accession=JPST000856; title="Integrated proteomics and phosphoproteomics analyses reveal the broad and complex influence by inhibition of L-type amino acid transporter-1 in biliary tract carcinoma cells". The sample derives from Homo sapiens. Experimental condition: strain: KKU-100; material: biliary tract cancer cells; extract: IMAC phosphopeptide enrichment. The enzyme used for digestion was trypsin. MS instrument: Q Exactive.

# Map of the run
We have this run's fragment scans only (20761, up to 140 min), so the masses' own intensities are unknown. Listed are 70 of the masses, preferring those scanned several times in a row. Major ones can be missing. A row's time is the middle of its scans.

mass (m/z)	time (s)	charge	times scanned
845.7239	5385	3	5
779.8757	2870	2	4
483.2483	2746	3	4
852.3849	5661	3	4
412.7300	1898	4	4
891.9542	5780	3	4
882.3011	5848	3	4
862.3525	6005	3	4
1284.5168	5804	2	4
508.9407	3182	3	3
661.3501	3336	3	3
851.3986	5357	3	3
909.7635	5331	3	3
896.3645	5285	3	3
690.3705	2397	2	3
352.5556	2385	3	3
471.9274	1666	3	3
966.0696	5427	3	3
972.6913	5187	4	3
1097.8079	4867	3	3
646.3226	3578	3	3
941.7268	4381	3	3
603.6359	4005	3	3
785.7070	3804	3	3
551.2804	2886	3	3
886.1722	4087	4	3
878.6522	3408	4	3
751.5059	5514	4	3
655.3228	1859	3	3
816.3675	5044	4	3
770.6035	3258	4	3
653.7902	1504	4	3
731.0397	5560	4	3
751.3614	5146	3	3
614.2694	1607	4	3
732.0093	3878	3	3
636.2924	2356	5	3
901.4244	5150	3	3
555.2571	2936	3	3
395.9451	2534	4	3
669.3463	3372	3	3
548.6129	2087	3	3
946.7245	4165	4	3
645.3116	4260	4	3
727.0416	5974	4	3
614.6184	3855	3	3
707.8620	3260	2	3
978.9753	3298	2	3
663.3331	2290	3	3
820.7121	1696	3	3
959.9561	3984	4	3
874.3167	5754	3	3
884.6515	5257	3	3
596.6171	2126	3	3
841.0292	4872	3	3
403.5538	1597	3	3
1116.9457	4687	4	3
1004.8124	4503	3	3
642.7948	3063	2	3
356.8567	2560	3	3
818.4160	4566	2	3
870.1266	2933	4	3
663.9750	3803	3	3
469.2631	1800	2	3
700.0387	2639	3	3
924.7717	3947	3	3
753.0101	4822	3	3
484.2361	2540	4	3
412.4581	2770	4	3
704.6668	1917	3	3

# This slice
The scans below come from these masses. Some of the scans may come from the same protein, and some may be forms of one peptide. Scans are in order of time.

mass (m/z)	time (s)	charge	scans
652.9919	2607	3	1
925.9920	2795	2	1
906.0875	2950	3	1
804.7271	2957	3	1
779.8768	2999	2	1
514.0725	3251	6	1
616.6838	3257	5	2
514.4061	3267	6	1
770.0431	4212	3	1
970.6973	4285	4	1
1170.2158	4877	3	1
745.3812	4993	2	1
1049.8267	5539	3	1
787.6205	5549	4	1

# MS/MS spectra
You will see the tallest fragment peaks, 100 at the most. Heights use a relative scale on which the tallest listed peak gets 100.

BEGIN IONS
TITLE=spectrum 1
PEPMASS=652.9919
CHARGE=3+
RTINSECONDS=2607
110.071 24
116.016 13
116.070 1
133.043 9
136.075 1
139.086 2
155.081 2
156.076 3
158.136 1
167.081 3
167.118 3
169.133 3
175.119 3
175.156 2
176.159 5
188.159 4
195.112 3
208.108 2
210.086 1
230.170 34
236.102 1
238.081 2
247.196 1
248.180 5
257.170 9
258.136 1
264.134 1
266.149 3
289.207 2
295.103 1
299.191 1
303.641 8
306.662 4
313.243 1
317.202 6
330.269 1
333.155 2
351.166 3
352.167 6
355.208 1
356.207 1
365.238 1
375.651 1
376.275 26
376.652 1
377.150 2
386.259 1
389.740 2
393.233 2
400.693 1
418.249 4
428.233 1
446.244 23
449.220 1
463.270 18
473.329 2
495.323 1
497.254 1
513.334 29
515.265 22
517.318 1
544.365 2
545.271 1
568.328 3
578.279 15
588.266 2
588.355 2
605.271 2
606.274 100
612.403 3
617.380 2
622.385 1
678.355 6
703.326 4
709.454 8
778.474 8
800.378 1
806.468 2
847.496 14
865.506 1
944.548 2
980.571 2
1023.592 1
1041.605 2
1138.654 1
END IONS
Interpreted peaks: y1 +K(+229.16) = 376.275; y2 +H = 513.334; y2++ = 257.170; y3 +V = 612.403; y4 +P = 709.454; b1 +(+229.16)-S = 317.202; b2 +E = 446.244; b3 +C(+57.02) = 606.274; b4 +P = 703.326; b5 +P = 800.378; y2-H2O = 495.323; y5-H3PO4 = 778.474; y5-H3PO4++ = 389.740; y6-H3PO4 = 865.506; b2-H2O = 428.233; b3-H2O = 588.266; a1 = 289.207; a2 = 418.249; a3 = 578.279; int. PP-CO = 167.118; int. PP = 195.112; immonium H = 110.071; immonium C(cam) = 133.043; cleaved tag = 230.170
Ranked matches: {"(+229.16)-SEC(+57.02)PPPPSS(+79.97)PVHK(+229.16)": "98%"}
Protein: Actin filament-associated protein 1 (AFAP1, Q8N556)

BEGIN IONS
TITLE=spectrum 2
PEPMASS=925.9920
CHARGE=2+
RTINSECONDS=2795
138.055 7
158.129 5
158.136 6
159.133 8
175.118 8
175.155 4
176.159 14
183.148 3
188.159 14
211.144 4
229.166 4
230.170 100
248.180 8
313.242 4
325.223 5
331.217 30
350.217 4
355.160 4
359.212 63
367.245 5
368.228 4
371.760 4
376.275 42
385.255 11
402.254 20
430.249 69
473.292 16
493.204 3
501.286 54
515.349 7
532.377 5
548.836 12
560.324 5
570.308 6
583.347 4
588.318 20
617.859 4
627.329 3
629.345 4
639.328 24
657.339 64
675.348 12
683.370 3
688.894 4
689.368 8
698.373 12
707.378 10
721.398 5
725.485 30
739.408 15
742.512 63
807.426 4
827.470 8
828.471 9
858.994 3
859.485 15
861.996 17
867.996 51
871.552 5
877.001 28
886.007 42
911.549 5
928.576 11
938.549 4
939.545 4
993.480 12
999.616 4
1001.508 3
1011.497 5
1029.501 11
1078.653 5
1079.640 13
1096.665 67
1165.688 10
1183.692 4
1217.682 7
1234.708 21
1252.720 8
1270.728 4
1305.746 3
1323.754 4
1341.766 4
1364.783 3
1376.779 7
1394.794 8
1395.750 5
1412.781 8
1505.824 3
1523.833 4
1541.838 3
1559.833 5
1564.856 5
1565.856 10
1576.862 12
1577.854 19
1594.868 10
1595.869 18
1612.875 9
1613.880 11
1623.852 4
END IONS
Interpreted peaks: y1 +K(+229.16) = 376.275; y2 +R = 532.377; y4 +PL = 742.512; y5 +E = 871.552; y6 +G = 928.576; y7 +A = 999.616; y8 +P = 1096.665; y8++ = 548.836; b1 +(+229.16)-E = 359.212; b2 +A = 430.249; b3 +A = 501.286; b4 +S = 588.318; y2-NH3 = 515.349; y4-NH3 = 725.485; y6-NH3 = 911.549; y8-H2O = 1078.653; y8-NH3 = 1079.640; y9-H3PO4 = 1165.688; y9-H3PO4++ = 583.347; y10-H3PO4 = 1252.720; y11-H3PO4 = 1323.754; y12-H3PO4 = 1394.794; b4-H2O = 570.308; b5-H3PO4 = 657.339; b9-H3PO4 = 1011.497; b12-H3PO4++ = 689.368; a1 = 331.217; a2 = 402.254; a3 = 473.292; a4 = 560.324; parent-H3PO4++ = 877.001; int. PL-CO = 183.148; int. PL = 211.144; int. PAGE = 355.160; int. PLR = 367.245; cleaved tag = 230.170
Ranked matches: {"(+229.16)-EAASS(+79.97)PAGEPLRK(+229.16)": "99%"}
Protein: NAD-dependent protein deacetylase sirtuin-1 (SIRT1, Q96EB6)

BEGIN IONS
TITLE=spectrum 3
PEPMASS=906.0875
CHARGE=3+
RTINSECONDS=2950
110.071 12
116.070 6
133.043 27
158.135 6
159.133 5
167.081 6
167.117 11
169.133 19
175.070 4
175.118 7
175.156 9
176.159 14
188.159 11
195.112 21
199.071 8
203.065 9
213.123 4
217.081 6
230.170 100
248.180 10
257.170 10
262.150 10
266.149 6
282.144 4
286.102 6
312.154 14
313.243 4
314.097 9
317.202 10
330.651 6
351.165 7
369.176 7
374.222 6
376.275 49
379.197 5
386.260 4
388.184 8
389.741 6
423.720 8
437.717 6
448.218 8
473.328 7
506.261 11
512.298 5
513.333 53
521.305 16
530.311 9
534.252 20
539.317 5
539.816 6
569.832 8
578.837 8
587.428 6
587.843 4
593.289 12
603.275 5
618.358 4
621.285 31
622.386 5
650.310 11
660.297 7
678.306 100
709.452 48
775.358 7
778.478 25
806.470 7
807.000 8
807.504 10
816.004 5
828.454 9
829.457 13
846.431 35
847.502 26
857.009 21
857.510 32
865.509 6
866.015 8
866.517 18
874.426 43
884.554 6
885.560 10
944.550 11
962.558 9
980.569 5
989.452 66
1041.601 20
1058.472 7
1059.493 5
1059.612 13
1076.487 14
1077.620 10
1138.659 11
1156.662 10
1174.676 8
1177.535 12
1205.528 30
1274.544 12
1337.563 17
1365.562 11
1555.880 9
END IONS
Relative to scan 1, the neutral mass is about 759.29 Da heavier. Shared peaks include that scan's b1, y1, y2, y2++ and y4. Moved by the same mass: scan 1's b2 to 1205.528 (b10 here), b3 to 1365.562 (b11 here).
Interpreted peaks: y1 +K(+229.16) = 376.275; y2 +H = 513.333; y2++ = 257.170; y4 +PV = 709.452; b1 +(+229.16)-S = 317.202; b2 +G = 374.222; b3 +C(+57.02) = 534.252; b4 +S = 621.285; b5 +G = 678.306; b6 +P = 775.358; b7 +V = 874.426; b8 +D = 989.452; b9 +S = 1076.487; b10 +E = 1205.528; b11 +C(+57.02) = 1365.562; y5-H3PO4 = 778.478; y5-H3PO4++ = 389.741; y6-H3PO4 = 865.509; y7-H3PO4 = 962.558; y8-H3PO4 = 1059.612; y8-H3PO4++ = 530.311; y9-H3PO4 = 1156.662; y9-H3PO4++ = 578.837; b4-H2O = 603.275; b5-H2O = 660.297; b9-H2O = 1058.472; a3 = 506.261; a4 = 593.289; a5 = 650.310; a7 = 846.431; a10 = 1177.535; a11 = 1337.563; int. PP-CO = 167.117; int. DS-CO = 175.070; int. PP = 195.112; int. SE-H2O = 199.071; int. DS = 203.065; int. SE = 217.081; int. PPS = 282.144; int. PVD = 312.154; int. GPVD = 369.176; int. PPPS = 379.197; immonium H = 110.071; immonium C(cam) = 133.043; cleaved tag = 230.170
Ranked matches: {"(+229.16)-SGC(+57.02)SGPVDSEC(+57.02)PPPPSS(+79.97)PVHK(+229.16)": "98%"}
Protein: Actin filament-associated protein 1 (AFAP1, Q8N556)

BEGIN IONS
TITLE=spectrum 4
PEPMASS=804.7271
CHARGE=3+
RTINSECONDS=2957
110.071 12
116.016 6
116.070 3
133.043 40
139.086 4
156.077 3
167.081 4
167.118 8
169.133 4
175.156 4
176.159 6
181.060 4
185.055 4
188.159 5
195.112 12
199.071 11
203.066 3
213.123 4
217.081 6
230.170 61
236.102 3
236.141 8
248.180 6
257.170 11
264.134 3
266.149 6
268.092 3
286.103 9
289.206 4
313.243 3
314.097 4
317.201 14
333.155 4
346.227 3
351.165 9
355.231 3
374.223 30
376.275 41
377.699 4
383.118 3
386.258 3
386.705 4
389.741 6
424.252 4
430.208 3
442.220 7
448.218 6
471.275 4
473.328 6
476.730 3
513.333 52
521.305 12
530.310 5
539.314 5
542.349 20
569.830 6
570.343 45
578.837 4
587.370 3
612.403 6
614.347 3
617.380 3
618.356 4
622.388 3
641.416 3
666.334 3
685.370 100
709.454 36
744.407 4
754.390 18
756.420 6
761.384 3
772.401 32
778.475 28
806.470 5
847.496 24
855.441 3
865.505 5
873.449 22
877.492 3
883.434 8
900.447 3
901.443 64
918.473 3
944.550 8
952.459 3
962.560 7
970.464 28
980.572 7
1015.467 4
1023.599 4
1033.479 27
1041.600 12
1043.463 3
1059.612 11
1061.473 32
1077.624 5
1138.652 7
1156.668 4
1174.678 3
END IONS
Compared with scan 3, this peptide measures about 304.08 Da lighter. Shared peaks include scan 3's b1, b2, y1, y2, y2++ and y4. Moved by the same mass: that scan's b6 to 471.275 (b3 here), b7 to 570.343 (b4 here), b8 to 685.370 (b5 here), b9 to 772.401 (b6 here), b10 to 901.443 (b7 here).
Interpreted peaks: y1 +K(+229.16) = 376.275; y2 +H = 513.333; y2++ = 257.170; y3 +V = 612.403; y4 +P = 709.454; y4++ = 355.231; b1 +(+229.16)-S = 317.201; b2 +G = 374.223; b3 +P = 471.275; b4 +V = 570.343; b5 +D = 685.370; b6 +S = 772.401; b7 +E = 901.443; b8 +C(+57.02) = 1061.473; y5-H3PO4 = 778.475; y5-H3PO4++ = 389.741; y6-H3PO4 = 865.505; y7-H3PO4 = 962.560; y8-H3PO4 = 1059.612; y8-H3PO4++ = 530.310; y9-H3PO4 = 1156.668; y9-H3PO4++ = 578.837; b6-H2O = 754.390; b7-H2O = 883.434; b8-H2O = 1043.463; a1 = 289.206; a2 = 346.227; a4 = 542.349; a6 = 744.407; a7 = 873.449; a8 = 1033.479; int. PP-CO = 167.118; int. DS-H2O = 185.055; int. PP = 195.112; int. SE-H2O = 199.071; int. DS = 203.066; int. SE = 217.081; immonium H = 110.071; immonium C(cam) = 133.043; cleaved tag = 230.170
Ranked matches: {"(+229.16)-SGPVDSEC(+57.02)PPPPSS(+79.97)PVHK(+229.16)": "99%"}
Protein: Actin filament-associated protein 1 (AFAP1, Q8N556)

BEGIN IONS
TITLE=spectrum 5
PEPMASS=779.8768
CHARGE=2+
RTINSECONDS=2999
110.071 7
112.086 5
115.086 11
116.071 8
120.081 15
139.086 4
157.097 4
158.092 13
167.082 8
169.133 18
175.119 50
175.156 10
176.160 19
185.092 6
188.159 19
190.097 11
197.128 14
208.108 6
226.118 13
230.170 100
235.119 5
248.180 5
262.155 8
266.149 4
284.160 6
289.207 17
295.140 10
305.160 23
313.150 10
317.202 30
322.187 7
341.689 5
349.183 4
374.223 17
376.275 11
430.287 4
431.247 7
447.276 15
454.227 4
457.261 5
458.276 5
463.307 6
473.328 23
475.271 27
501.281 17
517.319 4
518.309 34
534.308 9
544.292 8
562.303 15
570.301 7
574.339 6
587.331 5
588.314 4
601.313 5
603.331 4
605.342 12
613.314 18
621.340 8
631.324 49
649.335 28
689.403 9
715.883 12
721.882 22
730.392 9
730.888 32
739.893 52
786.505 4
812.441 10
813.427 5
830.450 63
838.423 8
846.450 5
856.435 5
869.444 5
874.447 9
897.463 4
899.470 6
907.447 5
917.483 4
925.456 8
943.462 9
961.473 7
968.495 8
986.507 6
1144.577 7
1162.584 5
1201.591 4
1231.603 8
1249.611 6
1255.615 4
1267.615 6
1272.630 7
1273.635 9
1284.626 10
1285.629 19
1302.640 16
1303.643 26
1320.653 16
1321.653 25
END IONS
Interpreted peaks: y1 +R = 175.119; y2 +F = 322.187; y4 +PV = 518.309; y5 +S = 605.342; y7 +PQ = 830.450; b1 +(+229.16)-S = 317.202; b2 +G = 374.223; b3 +T = 475.271; b4 +S = 562.303; y1-NH3 = 158.092; y2-NH3 = 305.160; y4-NH3 = 501.281; y5-H2O = 587.331; y5-NH3 = 588.314; y7-H2O = 812.441; y7-NH3 = 813.427; y8-H3PO4 = 899.470; y9-H3PO4 = 986.507; y11-H3PO4 = 1144.577; b3-H2O = 457.261; b4-H2O = 544.292; b5-H3PO4 = 631.324; b7-H3PO4 = 856.435; b8-H3PO4 = 943.462; a1 = 289.207; a3 = 447.276; a4 = 534.308; parent-H3PO4++ = 730.888; int. SPV-H2O = 266.149; int. SPV = 284.160; int. PQS-H2O = 295.140; int. PQS = 313.150; immonium R-NH3 = 112.086; immonium F = 120.081; cleaved tag = 230.170
Ranked matches: {"(+229.16)-SGTSS(+79.97)PQSPVFR": "95%"}
Protein: Actin filament-associated protein 1 (AFAP1, Q8N556)

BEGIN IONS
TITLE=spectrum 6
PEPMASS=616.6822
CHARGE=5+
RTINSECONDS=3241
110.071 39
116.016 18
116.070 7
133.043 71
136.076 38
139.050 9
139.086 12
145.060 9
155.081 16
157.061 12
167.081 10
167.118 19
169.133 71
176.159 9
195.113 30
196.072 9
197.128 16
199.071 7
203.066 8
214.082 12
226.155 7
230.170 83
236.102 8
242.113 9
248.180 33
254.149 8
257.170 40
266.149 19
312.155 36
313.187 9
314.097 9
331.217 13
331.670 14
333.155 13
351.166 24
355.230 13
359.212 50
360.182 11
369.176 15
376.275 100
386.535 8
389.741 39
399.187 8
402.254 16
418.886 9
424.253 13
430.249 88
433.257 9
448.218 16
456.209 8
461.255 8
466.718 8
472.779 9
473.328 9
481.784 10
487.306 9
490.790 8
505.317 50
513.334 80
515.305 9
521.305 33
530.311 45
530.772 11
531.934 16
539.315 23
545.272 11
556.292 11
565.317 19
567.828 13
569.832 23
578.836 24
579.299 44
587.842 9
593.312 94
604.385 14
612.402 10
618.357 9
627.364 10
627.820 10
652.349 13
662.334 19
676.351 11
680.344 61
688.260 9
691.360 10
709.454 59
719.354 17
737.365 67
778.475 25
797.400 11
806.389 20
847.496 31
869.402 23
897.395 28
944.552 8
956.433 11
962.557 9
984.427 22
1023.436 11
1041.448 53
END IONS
Relative to scan 3, the neutral mass is about 363.13 Da heavier. Recurring here: that scan's y1, y2, y2++ and y4. Shifted by that mass: that scan's b1 to 680.344 (b4 here), b2 to 737.365 (b5 here), b3 to 897.395 (b6 here), b4 to 984.427 (b7 here), b5 to 1041.448 (b8 here).
Interpreted peaks: y1 +K(+229.16) = 376.275; y2 +H = 513.334; y2++ = 257.170; y3 +V = 612.402; y4 +P = 709.454; y4++ = 355.230; y7++ +PSS(+79.97) = 530.772; y8++ +P = 579.299; y8+++ = 386.535; y9++ +P = 627.820; y9+++ = 418.886; y10++ +P = 676.351; b1 +(+229.16)-E = 359.212; b2 +A = 430.249; b3 +Y = 593.312; b4 +S = 680.344; b5 +G = 737.365; b6 +C(+57.02) = 897.395; b7 +S = 984.427; b8 +G = 1041.448; y5-H3PO4 = 778.475; y5-H3PO4++ = 389.741; y6-H3PO4++ = 433.257; y7-H3PO4 = 962.557; y7-H3PO4++ = 481.784; y8-H3PO4++ = 530.311; y9-H3PO4++ = 578.836; y10-H3PO4++ = 627.364; b4-H2O = 662.334; b5-H2O = 719.354; b8-H2O = 1023.436; a1 = 331.217; a2 = 402.254; a3 = 565.317; a4 = 652.349; a6 = 869.402; a7 = 956.433; int. SG = 145.060; int. GP = 155.081; int. PP-CO = 167.118; int. PV-CO = 169.133; int. PP = 195.113; int. PV = 197.128; int. DS = 203.066; int. SGP = 242.113; int. GPV = 254.149; int. PVD = 312.155; int. GPVD = 369.176; int. PVDS = 399.187; int. PVDSEC(+57.02) = 688.260; immonium H = 110.071; immonium C(cam) = 133.043; immonium Y = 136.076; cleaved tag = 230.170
Ranked matches: {"(+229.16)-EAYSGC(+57.02)SGPVDSEC(+57.02)PPPPSS(+79.97)PVHK(+229.16)": "99%"}
Protein: Actin filament-associated protein 1 (AFAP1, Q8N556)

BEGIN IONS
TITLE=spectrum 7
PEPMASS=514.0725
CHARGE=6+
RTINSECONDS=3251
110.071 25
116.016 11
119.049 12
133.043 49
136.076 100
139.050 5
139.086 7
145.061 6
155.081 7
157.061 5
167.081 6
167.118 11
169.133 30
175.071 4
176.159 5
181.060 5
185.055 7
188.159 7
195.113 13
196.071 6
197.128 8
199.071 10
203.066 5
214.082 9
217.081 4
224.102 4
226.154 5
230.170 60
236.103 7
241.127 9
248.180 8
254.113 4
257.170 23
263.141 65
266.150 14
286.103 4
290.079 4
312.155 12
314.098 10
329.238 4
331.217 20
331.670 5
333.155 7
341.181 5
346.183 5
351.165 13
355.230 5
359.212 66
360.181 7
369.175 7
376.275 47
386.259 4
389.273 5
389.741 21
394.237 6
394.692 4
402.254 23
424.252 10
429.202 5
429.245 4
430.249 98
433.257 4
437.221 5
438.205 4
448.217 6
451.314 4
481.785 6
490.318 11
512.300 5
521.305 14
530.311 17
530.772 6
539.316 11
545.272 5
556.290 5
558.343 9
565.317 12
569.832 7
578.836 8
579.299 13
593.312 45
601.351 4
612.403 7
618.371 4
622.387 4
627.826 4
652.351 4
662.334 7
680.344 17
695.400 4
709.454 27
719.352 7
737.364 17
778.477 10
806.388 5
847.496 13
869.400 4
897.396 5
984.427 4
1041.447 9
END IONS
The same neutral mass as scan 6, in a different charge state and at about the same time. Recurring here: that scan's y1, y2++, y3, y4, y4++, y7++, y8++ and y9++.
Interpreted peaks: y1 +K(+229.16) = 376.275; y2++ +H = 257.170; y3 +V = 612.403; y4 +P = 709.454; y4++ = 355.230; y7++ +PSS(+79.97) = 530.772; y8++ +P = 579.299; y9++ +P = 627.826; b1 +(+229.16)-E = 359.212; b2 +A = 430.249; b3 +Y = 593.312; b4 +S = 680.344; b5 +G = 737.364; b6 +C(+57.02) = 897.396; b7 +S = 984.427; b8 +G = 1041.447; y5-H3PO4 = 778.477; y5-H3PO4++ = 389.741; y6-H3PO4++ = 433.257; y7-H3PO4++ = 481.785; y8-H3PO4++ = 530.311; y9-H3PO4++ = 578.836; b4-H2O = 662.334; b5-H2O = 719.352; a1 = 331.217; a2 = 402.254; a3 = 565.317; a4 = 652.351; a6 = 869.400; int. SG = 145.061; int. GP = 155.081; int. PP-CO = 167.118; int. PV-CO = 169.133; int. DS-CO = 175.071; int. DS-H2O = 185.055; int. PP = 195.113; int. PV = 197.128; int. SE-H2O = 199.071; int. DS = 203.066; int. SE = 217.081; int. EC(+57.02) = 290.079; int. PVD = 312.155; int. SGPV = 341.181; int. GPVD = 369.175; immonium H = 110.071; immonium C(cam) = 133.043; immonium Y = 136.076; cleaved tag = 230.170
Ranked matches: {"(+229.16)-EAYSGC(+57.02)SGPVDSEC(+57.02)PPPPSS(+79.97)PVHK(+229.16)": "99%"}
Protein: Actin filament-associated protein 1 (AFAP1, Q8N556)

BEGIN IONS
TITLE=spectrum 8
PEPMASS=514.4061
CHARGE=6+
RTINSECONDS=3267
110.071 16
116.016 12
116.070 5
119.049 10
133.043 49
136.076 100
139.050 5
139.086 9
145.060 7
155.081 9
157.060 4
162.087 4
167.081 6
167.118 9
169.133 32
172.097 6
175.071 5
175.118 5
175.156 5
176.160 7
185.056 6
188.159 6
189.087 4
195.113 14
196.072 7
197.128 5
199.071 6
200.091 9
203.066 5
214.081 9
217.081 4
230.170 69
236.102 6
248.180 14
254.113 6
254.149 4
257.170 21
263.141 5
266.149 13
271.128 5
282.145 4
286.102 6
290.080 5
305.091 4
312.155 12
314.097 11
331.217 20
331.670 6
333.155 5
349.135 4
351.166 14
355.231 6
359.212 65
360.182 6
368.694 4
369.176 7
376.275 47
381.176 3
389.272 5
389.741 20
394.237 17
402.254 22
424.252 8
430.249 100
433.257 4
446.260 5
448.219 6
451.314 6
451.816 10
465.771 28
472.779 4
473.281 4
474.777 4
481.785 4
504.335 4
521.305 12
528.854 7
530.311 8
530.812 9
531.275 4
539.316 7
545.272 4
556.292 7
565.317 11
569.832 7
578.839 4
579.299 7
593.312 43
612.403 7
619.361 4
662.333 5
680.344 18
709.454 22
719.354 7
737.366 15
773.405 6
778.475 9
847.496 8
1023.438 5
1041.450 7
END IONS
Interpreted peaks: y1 +K(+229.16) = 376.275; y2++ +H = 257.170; y3 +V = 612.403; y4 +P = 709.454; y4++ = 355.231; y8++ = 579.299; b1 +(+229.16)-E = 359.212; b2 +A = 430.249; b3 +Y = 593.312; b4 +S = 680.344; b5 +G = 737.366; b8 +C(+57.02)SG = 1041.450; y5-H3PO4 = 778.475; y5-H3PO4++ = 389.741; y6-H3PO4++ = 433.257; y7-H3PO4++ = 481.785; y8-H3PO4++ = 530.311; y9-H3PO4++ = 578.839; b4-H2O = 662.333; b5-H2O = 719.354; b8-H2O = 1023.438; a1 = 331.217; a2 = 402.254; a3 = 565.317; int. SG = 145.060; int. GP = 155.081; int. PP-CO = 167.118; int. PV-CO = 169.133; int. DS-CO = 175.071; int. DS-H2O = 185.056; int. SE-CO = 189.087; int. PP = 195.113; int. PV = 197.128; int. SE-H2O = 199.071; int. DS = 203.066; int. SE = 217.081; int. GPV = 254.149; int. PPS = 282.145; int. EC(+57.02) = 290.080; int. SGC(+57.02) = 305.091; int. PVD = 312.155; int. GPVD = 369.176; immonium H = 110.071; immonium C(cam) = 133.043; immonium Y = 136.076; cleaved tag = 230.170; y8-H3PO4++ 13C = 530.812
Ranked matches: {"(+229.16)-EAYSGC(+57.02)SGPVDSEC(+57.02)PPPPSS(+79.97)PVHK(+229.16) with an M+2 precursor": "98%"}
Protein: Actin filament-associated protein 1 (AFAP1, Q8N556)

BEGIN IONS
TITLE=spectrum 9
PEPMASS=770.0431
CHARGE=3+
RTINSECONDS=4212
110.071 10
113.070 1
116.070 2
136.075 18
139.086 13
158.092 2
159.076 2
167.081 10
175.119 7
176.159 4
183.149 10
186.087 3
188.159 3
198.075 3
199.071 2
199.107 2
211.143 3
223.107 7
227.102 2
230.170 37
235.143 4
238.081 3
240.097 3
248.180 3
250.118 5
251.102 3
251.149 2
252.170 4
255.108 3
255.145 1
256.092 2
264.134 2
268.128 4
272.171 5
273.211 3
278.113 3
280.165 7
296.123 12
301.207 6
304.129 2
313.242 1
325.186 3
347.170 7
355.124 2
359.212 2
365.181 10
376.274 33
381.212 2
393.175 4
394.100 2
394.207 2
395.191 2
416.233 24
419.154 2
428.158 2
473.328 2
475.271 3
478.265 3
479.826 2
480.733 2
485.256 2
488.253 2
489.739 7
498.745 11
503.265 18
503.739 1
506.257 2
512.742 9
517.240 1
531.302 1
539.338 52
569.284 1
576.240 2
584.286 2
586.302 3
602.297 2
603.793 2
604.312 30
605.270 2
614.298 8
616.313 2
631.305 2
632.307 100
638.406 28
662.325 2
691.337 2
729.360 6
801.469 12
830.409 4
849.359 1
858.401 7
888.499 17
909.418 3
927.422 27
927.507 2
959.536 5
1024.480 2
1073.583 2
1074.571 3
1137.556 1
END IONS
Interpreted peaks: y1 +K(+229.16) = 376.274; y2 +Y = 539.338; y3 +V = 638.406; y4 +Y = 801.469; y5 +S = 888.499; y6 +A = 959.536; y7 +N = 1073.583; b1 +(+229.16)-A = 301.207; b2 +D = 416.233; b3 +S = 503.265; b4 +E = 632.307; b5 +P = 729.360; b6 +E = 858.401; b3-H2O = 485.256; b4-H2O = 614.298; b7-H3PO4 = 927.422; b8-H3PO4 = 1024.480; b9-H3PO4 = 1137.556; a1 = 273.211; a3 = 475.271; a4 = 604.312; a6 = 830.409; int. NA-CO = 158.092; int. AS = 159.076; int. PL-CO = 183.149; int. NA = 186.087; int. EP-CO = 199.107; int. PL = 211.143; int. SY-CO = 223.107; int. EP = 227.102; int. SY = 251.102; int. PLN = 325.186; int. PES(+79.97) = 394.100; immonium Y = 136.075; cleaved tag = 230.170
Ranked matches: {"(+229.16)-ADSEPES(+79.97)PLNASYVYK(+229.16)": "99%"}
Protein: Probable ATP-dependent RNA helicase DDX59 (DDX59, Q5T1V6)

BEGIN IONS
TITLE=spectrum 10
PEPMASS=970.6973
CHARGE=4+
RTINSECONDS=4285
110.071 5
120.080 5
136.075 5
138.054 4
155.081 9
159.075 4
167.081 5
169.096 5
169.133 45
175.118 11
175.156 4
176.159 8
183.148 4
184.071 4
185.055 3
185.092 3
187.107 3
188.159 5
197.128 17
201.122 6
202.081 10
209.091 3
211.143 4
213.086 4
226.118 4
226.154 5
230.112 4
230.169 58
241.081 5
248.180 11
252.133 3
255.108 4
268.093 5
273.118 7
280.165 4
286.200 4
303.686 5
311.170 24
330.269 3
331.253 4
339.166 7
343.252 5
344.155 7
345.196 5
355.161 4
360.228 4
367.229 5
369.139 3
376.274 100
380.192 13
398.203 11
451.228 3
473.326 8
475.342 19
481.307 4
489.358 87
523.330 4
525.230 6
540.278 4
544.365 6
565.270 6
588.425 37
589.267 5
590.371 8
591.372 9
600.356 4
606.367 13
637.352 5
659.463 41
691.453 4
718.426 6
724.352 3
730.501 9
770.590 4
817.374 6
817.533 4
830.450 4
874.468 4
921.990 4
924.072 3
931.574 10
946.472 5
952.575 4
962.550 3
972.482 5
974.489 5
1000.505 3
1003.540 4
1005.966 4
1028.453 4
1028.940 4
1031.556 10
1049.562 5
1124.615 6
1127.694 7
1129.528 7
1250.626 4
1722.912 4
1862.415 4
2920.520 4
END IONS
Interpreted peaks: y1 +K(+229.16) = 376.274; y2 +L = 489.358; y3 +V = 588.425; y4 +A = 659.463; y5 +A = 730.501; y6 +S = 817.533; y7 +N = 931.574; y9 +PV = 1127.694; b1 +(+229.16)-H = 367.229; b2 +R = 523.330; b5 +T(+79.97)LE = 946.472; b3-H3PO4 = 606.367; b3-H3PO4++ = 303.686; b4-H3PO4++ = 360.228; b7-H3PO4 = 1129.528; b7-H3PO4++ = 565.270; int. GP = 155.081; int. SA = 159.075; int. PV-CO = 169.133; int. PI-CO = 183.148; int. NS-H2O = 184.071; int. PV = 197.128; int. NS = 202.081; int. PI = 211.143; int. SAA = 230.112; int. NSA-H2O = 255.108; int. NSA = 273.118; int. PVN = 311.170; int. NSAA = 344.155; int. PVNS = 398.203; int. PVNSAA = 540.278; immonium H = 110.071; cleaved tag = 230.169
Ranked matches: {"(+229.16)-HRT(+79.97)LENS(+79.97)PIS(+79.97)SC(+57.02)DTSDTEGPVPVNSAAVLK(+229.16)": "30%", "(+229.16)-HRT(+79.97)LENS(+79.97)PISS(+79.97)C(+57.02)DTSDTEGPVPVNSAAVLK(+229.16)": "25%", "(+229.16)-HRT(+79.97)LENS(+79.97)PISSC(+57.02)DTS(+79.97)DTEGPVPVNSAAVLK(+229.16)": "20%", "(+229.16)-HRT(+79.97)LENS(+79.97)PISSC(+57.02)DT(+79.97)SDTEGPVPVNSAAVLK(+229.16)": "15%"}
Too few site-determining ions to place the modification firmly.
Protein: Actin filament-associated protein 1 (AFAP1, Q8N556)

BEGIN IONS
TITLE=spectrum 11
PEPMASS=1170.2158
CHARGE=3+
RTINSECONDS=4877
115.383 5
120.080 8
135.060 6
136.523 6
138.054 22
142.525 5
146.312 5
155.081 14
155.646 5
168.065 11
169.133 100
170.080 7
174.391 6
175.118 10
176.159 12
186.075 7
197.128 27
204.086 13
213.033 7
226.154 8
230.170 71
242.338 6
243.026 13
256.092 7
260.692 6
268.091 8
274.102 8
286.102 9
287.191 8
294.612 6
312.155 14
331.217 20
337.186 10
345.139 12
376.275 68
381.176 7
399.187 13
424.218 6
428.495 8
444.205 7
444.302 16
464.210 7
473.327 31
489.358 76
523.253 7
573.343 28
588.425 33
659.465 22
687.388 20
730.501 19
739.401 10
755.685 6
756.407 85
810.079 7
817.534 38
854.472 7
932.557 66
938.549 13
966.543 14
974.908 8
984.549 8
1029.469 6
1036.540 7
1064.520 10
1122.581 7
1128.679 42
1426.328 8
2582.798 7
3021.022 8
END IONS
Interpreted peaks: y1 +K(+229.16) = 376.275; y2 +L = 489.358; y3 +V = 588.425; y4 +A = 659.465; y5 +A = 730.501; y6 +S = 817.534; y7 +N(+0.98) = 932.557; y9 +PV = 1128.679; b1 +(+229.16)-T = 331.217; b2 +L = 444.302; b3 +E = 573.343; b4 +N = 687.388; b7 +S(+79.97)PI = 1064.520; b5-H3PO4 = 756.407; b7-H3PO4 = 966.543; int. GP = 155.081; int. PV-CO = 169.133; int. PV = 197.128; int. N(+0.98)SA-H2O = 256.092; int. N(+0.98)SA = 274.102; int. PVN(+0.98) = 312.155; int. N(+0.98)SAA = 345.139; int. PVN(+0.98)S = 399.187; cleaved tag = 230.170
Ranked matches: {"(+229.16)-TLENS(+79.97)PIS(+79.97)SC(+57.02)DTSDTEGPVPVN(+0.98)SAAVLK(+229.16) with an M+1 precursor": "90%"}
Protein: Actin filament-associated protein 1 (AFAP1, Q8N556)

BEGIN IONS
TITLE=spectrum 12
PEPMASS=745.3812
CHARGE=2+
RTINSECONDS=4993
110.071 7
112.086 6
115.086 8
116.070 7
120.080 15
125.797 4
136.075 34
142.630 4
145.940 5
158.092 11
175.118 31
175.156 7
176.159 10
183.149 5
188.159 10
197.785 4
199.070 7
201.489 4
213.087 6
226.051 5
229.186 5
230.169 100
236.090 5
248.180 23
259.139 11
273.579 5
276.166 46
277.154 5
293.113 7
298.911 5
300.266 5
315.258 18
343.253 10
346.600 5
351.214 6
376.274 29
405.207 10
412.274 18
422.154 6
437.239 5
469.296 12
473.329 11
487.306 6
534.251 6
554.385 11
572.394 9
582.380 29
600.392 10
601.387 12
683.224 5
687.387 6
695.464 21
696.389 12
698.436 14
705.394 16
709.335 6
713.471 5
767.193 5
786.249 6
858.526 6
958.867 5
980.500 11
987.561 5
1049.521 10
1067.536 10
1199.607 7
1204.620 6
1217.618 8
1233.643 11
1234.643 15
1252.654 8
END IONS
Interpreted peaks: y1 +R = 175.118; y2 +T = 276.166; y3 +E = 405.207; y4 +E = 534.251; y8 = 980.500; b1 +(+229.16)-I = 343.253; y1-NH3 = 158.092; y2-NH3 = 259.139; y9-H3PO4 = 1049.521; b2-H3PO4 = 412.274; b3-H3PO4 = 469.296; b4-H3PO4 = 582.380; b5-H3PO4 = 695.464; b6-H3PO4 = 858.526; b7-H3PO4 = 987.561; b7-H2O = 1067.536; a1 = 315.258; parent-H3PO4++ = 696.389; int. YEE = 422.154; immonium R-NH3 = 112.086; immonium Y = 136.075; cleaved tag = 230.169
Ranked matches: {"(+229.16)-IS(+79.97)GLIYEETR": "99%"}
Protein: Histone H4 (H4C1, P62805)

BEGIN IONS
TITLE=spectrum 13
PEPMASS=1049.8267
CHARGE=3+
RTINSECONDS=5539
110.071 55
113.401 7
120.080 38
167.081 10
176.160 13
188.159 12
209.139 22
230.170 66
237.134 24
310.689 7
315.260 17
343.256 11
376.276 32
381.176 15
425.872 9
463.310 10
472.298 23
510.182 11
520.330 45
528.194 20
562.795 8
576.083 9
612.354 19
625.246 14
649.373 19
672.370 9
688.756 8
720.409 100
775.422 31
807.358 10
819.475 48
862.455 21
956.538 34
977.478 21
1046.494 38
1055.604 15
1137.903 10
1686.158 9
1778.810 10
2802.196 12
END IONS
Interpreted peaks: y1 +K(+229.16) = 376.276; y2 +S = 463.310; y3 +G = 520.330; y4 +E = 649.373; y5 +A = 720.409; y6 +V = 819.475; y7 +H = 956.538; y8 +V = 1055.604; b1 +(+229.16)-L = 343.256; b2 +E = 472.298; b4-H3PO4 = 612.354; b5-H3PO4 = 775.422; b6-H3PO4 = 862.455; b7-H3PO4 = 977.478; a1 = 315.260; int. VH-CO = 209.139; int. VH = 237.134; int. PPGE = 381.176; int. PGEED = 528.194; int. PPGEED = 625.246; immonium H = 110.071; cleaved tag = 230.170
Ranked matches: {"(+229.16)-LEAS(+79.97)YSDS(+79.97)PPGEEDLLVHVAEGSK(+229.16)": "70%", "(+229.16)-LEASYS(+79.97)DS(+79.97)PPGEEDLLVHVAEGSK(+229.16)": "25%"}
Too few site-determining ions to place the modification firmly.
Protein: Autophagy-related protein 9A (ATG9A, Q7Z3C6)

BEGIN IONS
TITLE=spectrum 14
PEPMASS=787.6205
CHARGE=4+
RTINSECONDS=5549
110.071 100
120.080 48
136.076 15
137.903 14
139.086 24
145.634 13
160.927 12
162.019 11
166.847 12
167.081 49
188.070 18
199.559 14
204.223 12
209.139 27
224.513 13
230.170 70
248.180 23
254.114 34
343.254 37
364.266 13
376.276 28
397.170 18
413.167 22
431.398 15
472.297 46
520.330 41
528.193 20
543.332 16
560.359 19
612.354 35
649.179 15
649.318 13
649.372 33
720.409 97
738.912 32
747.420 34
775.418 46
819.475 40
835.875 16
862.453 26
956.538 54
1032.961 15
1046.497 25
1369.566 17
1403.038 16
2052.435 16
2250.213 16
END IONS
Interpreted peaks: y1 +K(+229.16) = 376.276; y3 +GS = 520.330; y4 +E = 649.372; y5 +A = 720.409; y6 +V = 819.475; y7 +H = 956.538; b1 +(+229.16)-L = 343.254; b2 +E = 472.297; b3 +A = 543.332; b4-H3PO4 = 612.354; b5-H3PO4 = 775.418; b6-H3PO4 = 862.453; int. PGEE = 413.167; int. PGEED = 528.193; immonium H = 110.071; immonium Y = 136.076; cleaved tag = 230.170
Ranked matches: {"(+229.16)-LEAS(+79.97)YSDS(+79.97)PPGEEDLLVHVAEGSK(+229.16)": "90%", "(+229.16)-LEASYS(+79.97)DS(+79.97)PPGEEDLLVHVAEGSK(+229.16)": "5%"}
Too few site-determining ions to place the modification firmly.
Protein: Autophagy-related protein 9A (ATG9A, Q7Z3C6)

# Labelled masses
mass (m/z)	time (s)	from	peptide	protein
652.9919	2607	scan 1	(+229.16)-SEC(+57.02)PPPPSS(+79.97)PVHK(+229.16)	AFAP1
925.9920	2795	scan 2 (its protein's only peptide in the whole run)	(+229.16)-EAASS(+79.97)PAGEPLRK(+229.16)	SIRT1 (rests on one peptide)
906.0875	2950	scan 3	(+229.16)-SGC(+57.02)SGPVDSEC(+57.02)PPPPSS(+79.97)PVHK(+229.16)	AFAP1
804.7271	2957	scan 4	(+229.16)-SGPVDSEC(+57.02)PPPPSS(+79.97)PVHK(+229.16)	AFAP1
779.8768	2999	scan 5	(+229.16)-SGTSS(+79.97)PQSPVFR	AFAP1
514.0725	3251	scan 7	(+229.16)-EAYSGC(+57.02)SGPVDSEC(+57.02)PPPPSS(+79.97)PVHK(+229.16)	AFAP1
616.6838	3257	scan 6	(+229.16)-EAYSGC(+57.02)SGPVDSEC(+57.02)PPPPSS(+79.97)PVHK(+229.16)	AFAP1
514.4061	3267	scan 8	(+229.16)-EAYSGC(+57.02)SGPVDSEC(+57.02)PPPPSS(+79.97)PVHK(+229.16) with an M+2 precursor	AFAP1
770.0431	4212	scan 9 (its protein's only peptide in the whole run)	(+229.16)-ADSEPES(+79.97)PLNASYVYK(+229.16)	DDX59 (rests on one peptide)
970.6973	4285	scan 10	(+229.16)-HRT(+79.97)LENS(+79.97)PIS(+79.97)SC(+57.02)DTSDTEGPVPVNSAAVLK(+229.16) (site uncertain)	AFAP1
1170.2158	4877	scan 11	(+229.16)-TLENS(+79.97)PIS(+79.97)SC(+57.02)DTSDTEGPVPVN(+0.98)SAAVLK(+229.16) with an M+1 precursor	AFAP1
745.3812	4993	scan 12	(+229.16)-IS(+79.97)GLIYEETR	H4C1
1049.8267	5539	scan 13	(+229.16)-LEAS(+79.97)YSDS(+79.97)PPGEEDLLVHVAEGSK(+229.16) (site uncertain)	ATG9A
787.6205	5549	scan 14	(+229.16)-LEAS(+79.97)YSDS(+79.97)PPGEEDLLVHVAEGSK(+229.16) (site uncertain)	ATG9A

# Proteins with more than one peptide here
- Scans 1, 3, 4, 5, 6, 7, 8, 10 and 11: 7 peptides of Actin filament-associated protein 1 (AFAP1, Q8N556). These scans cover residues 246-269 and 661-702 of its 730 residues.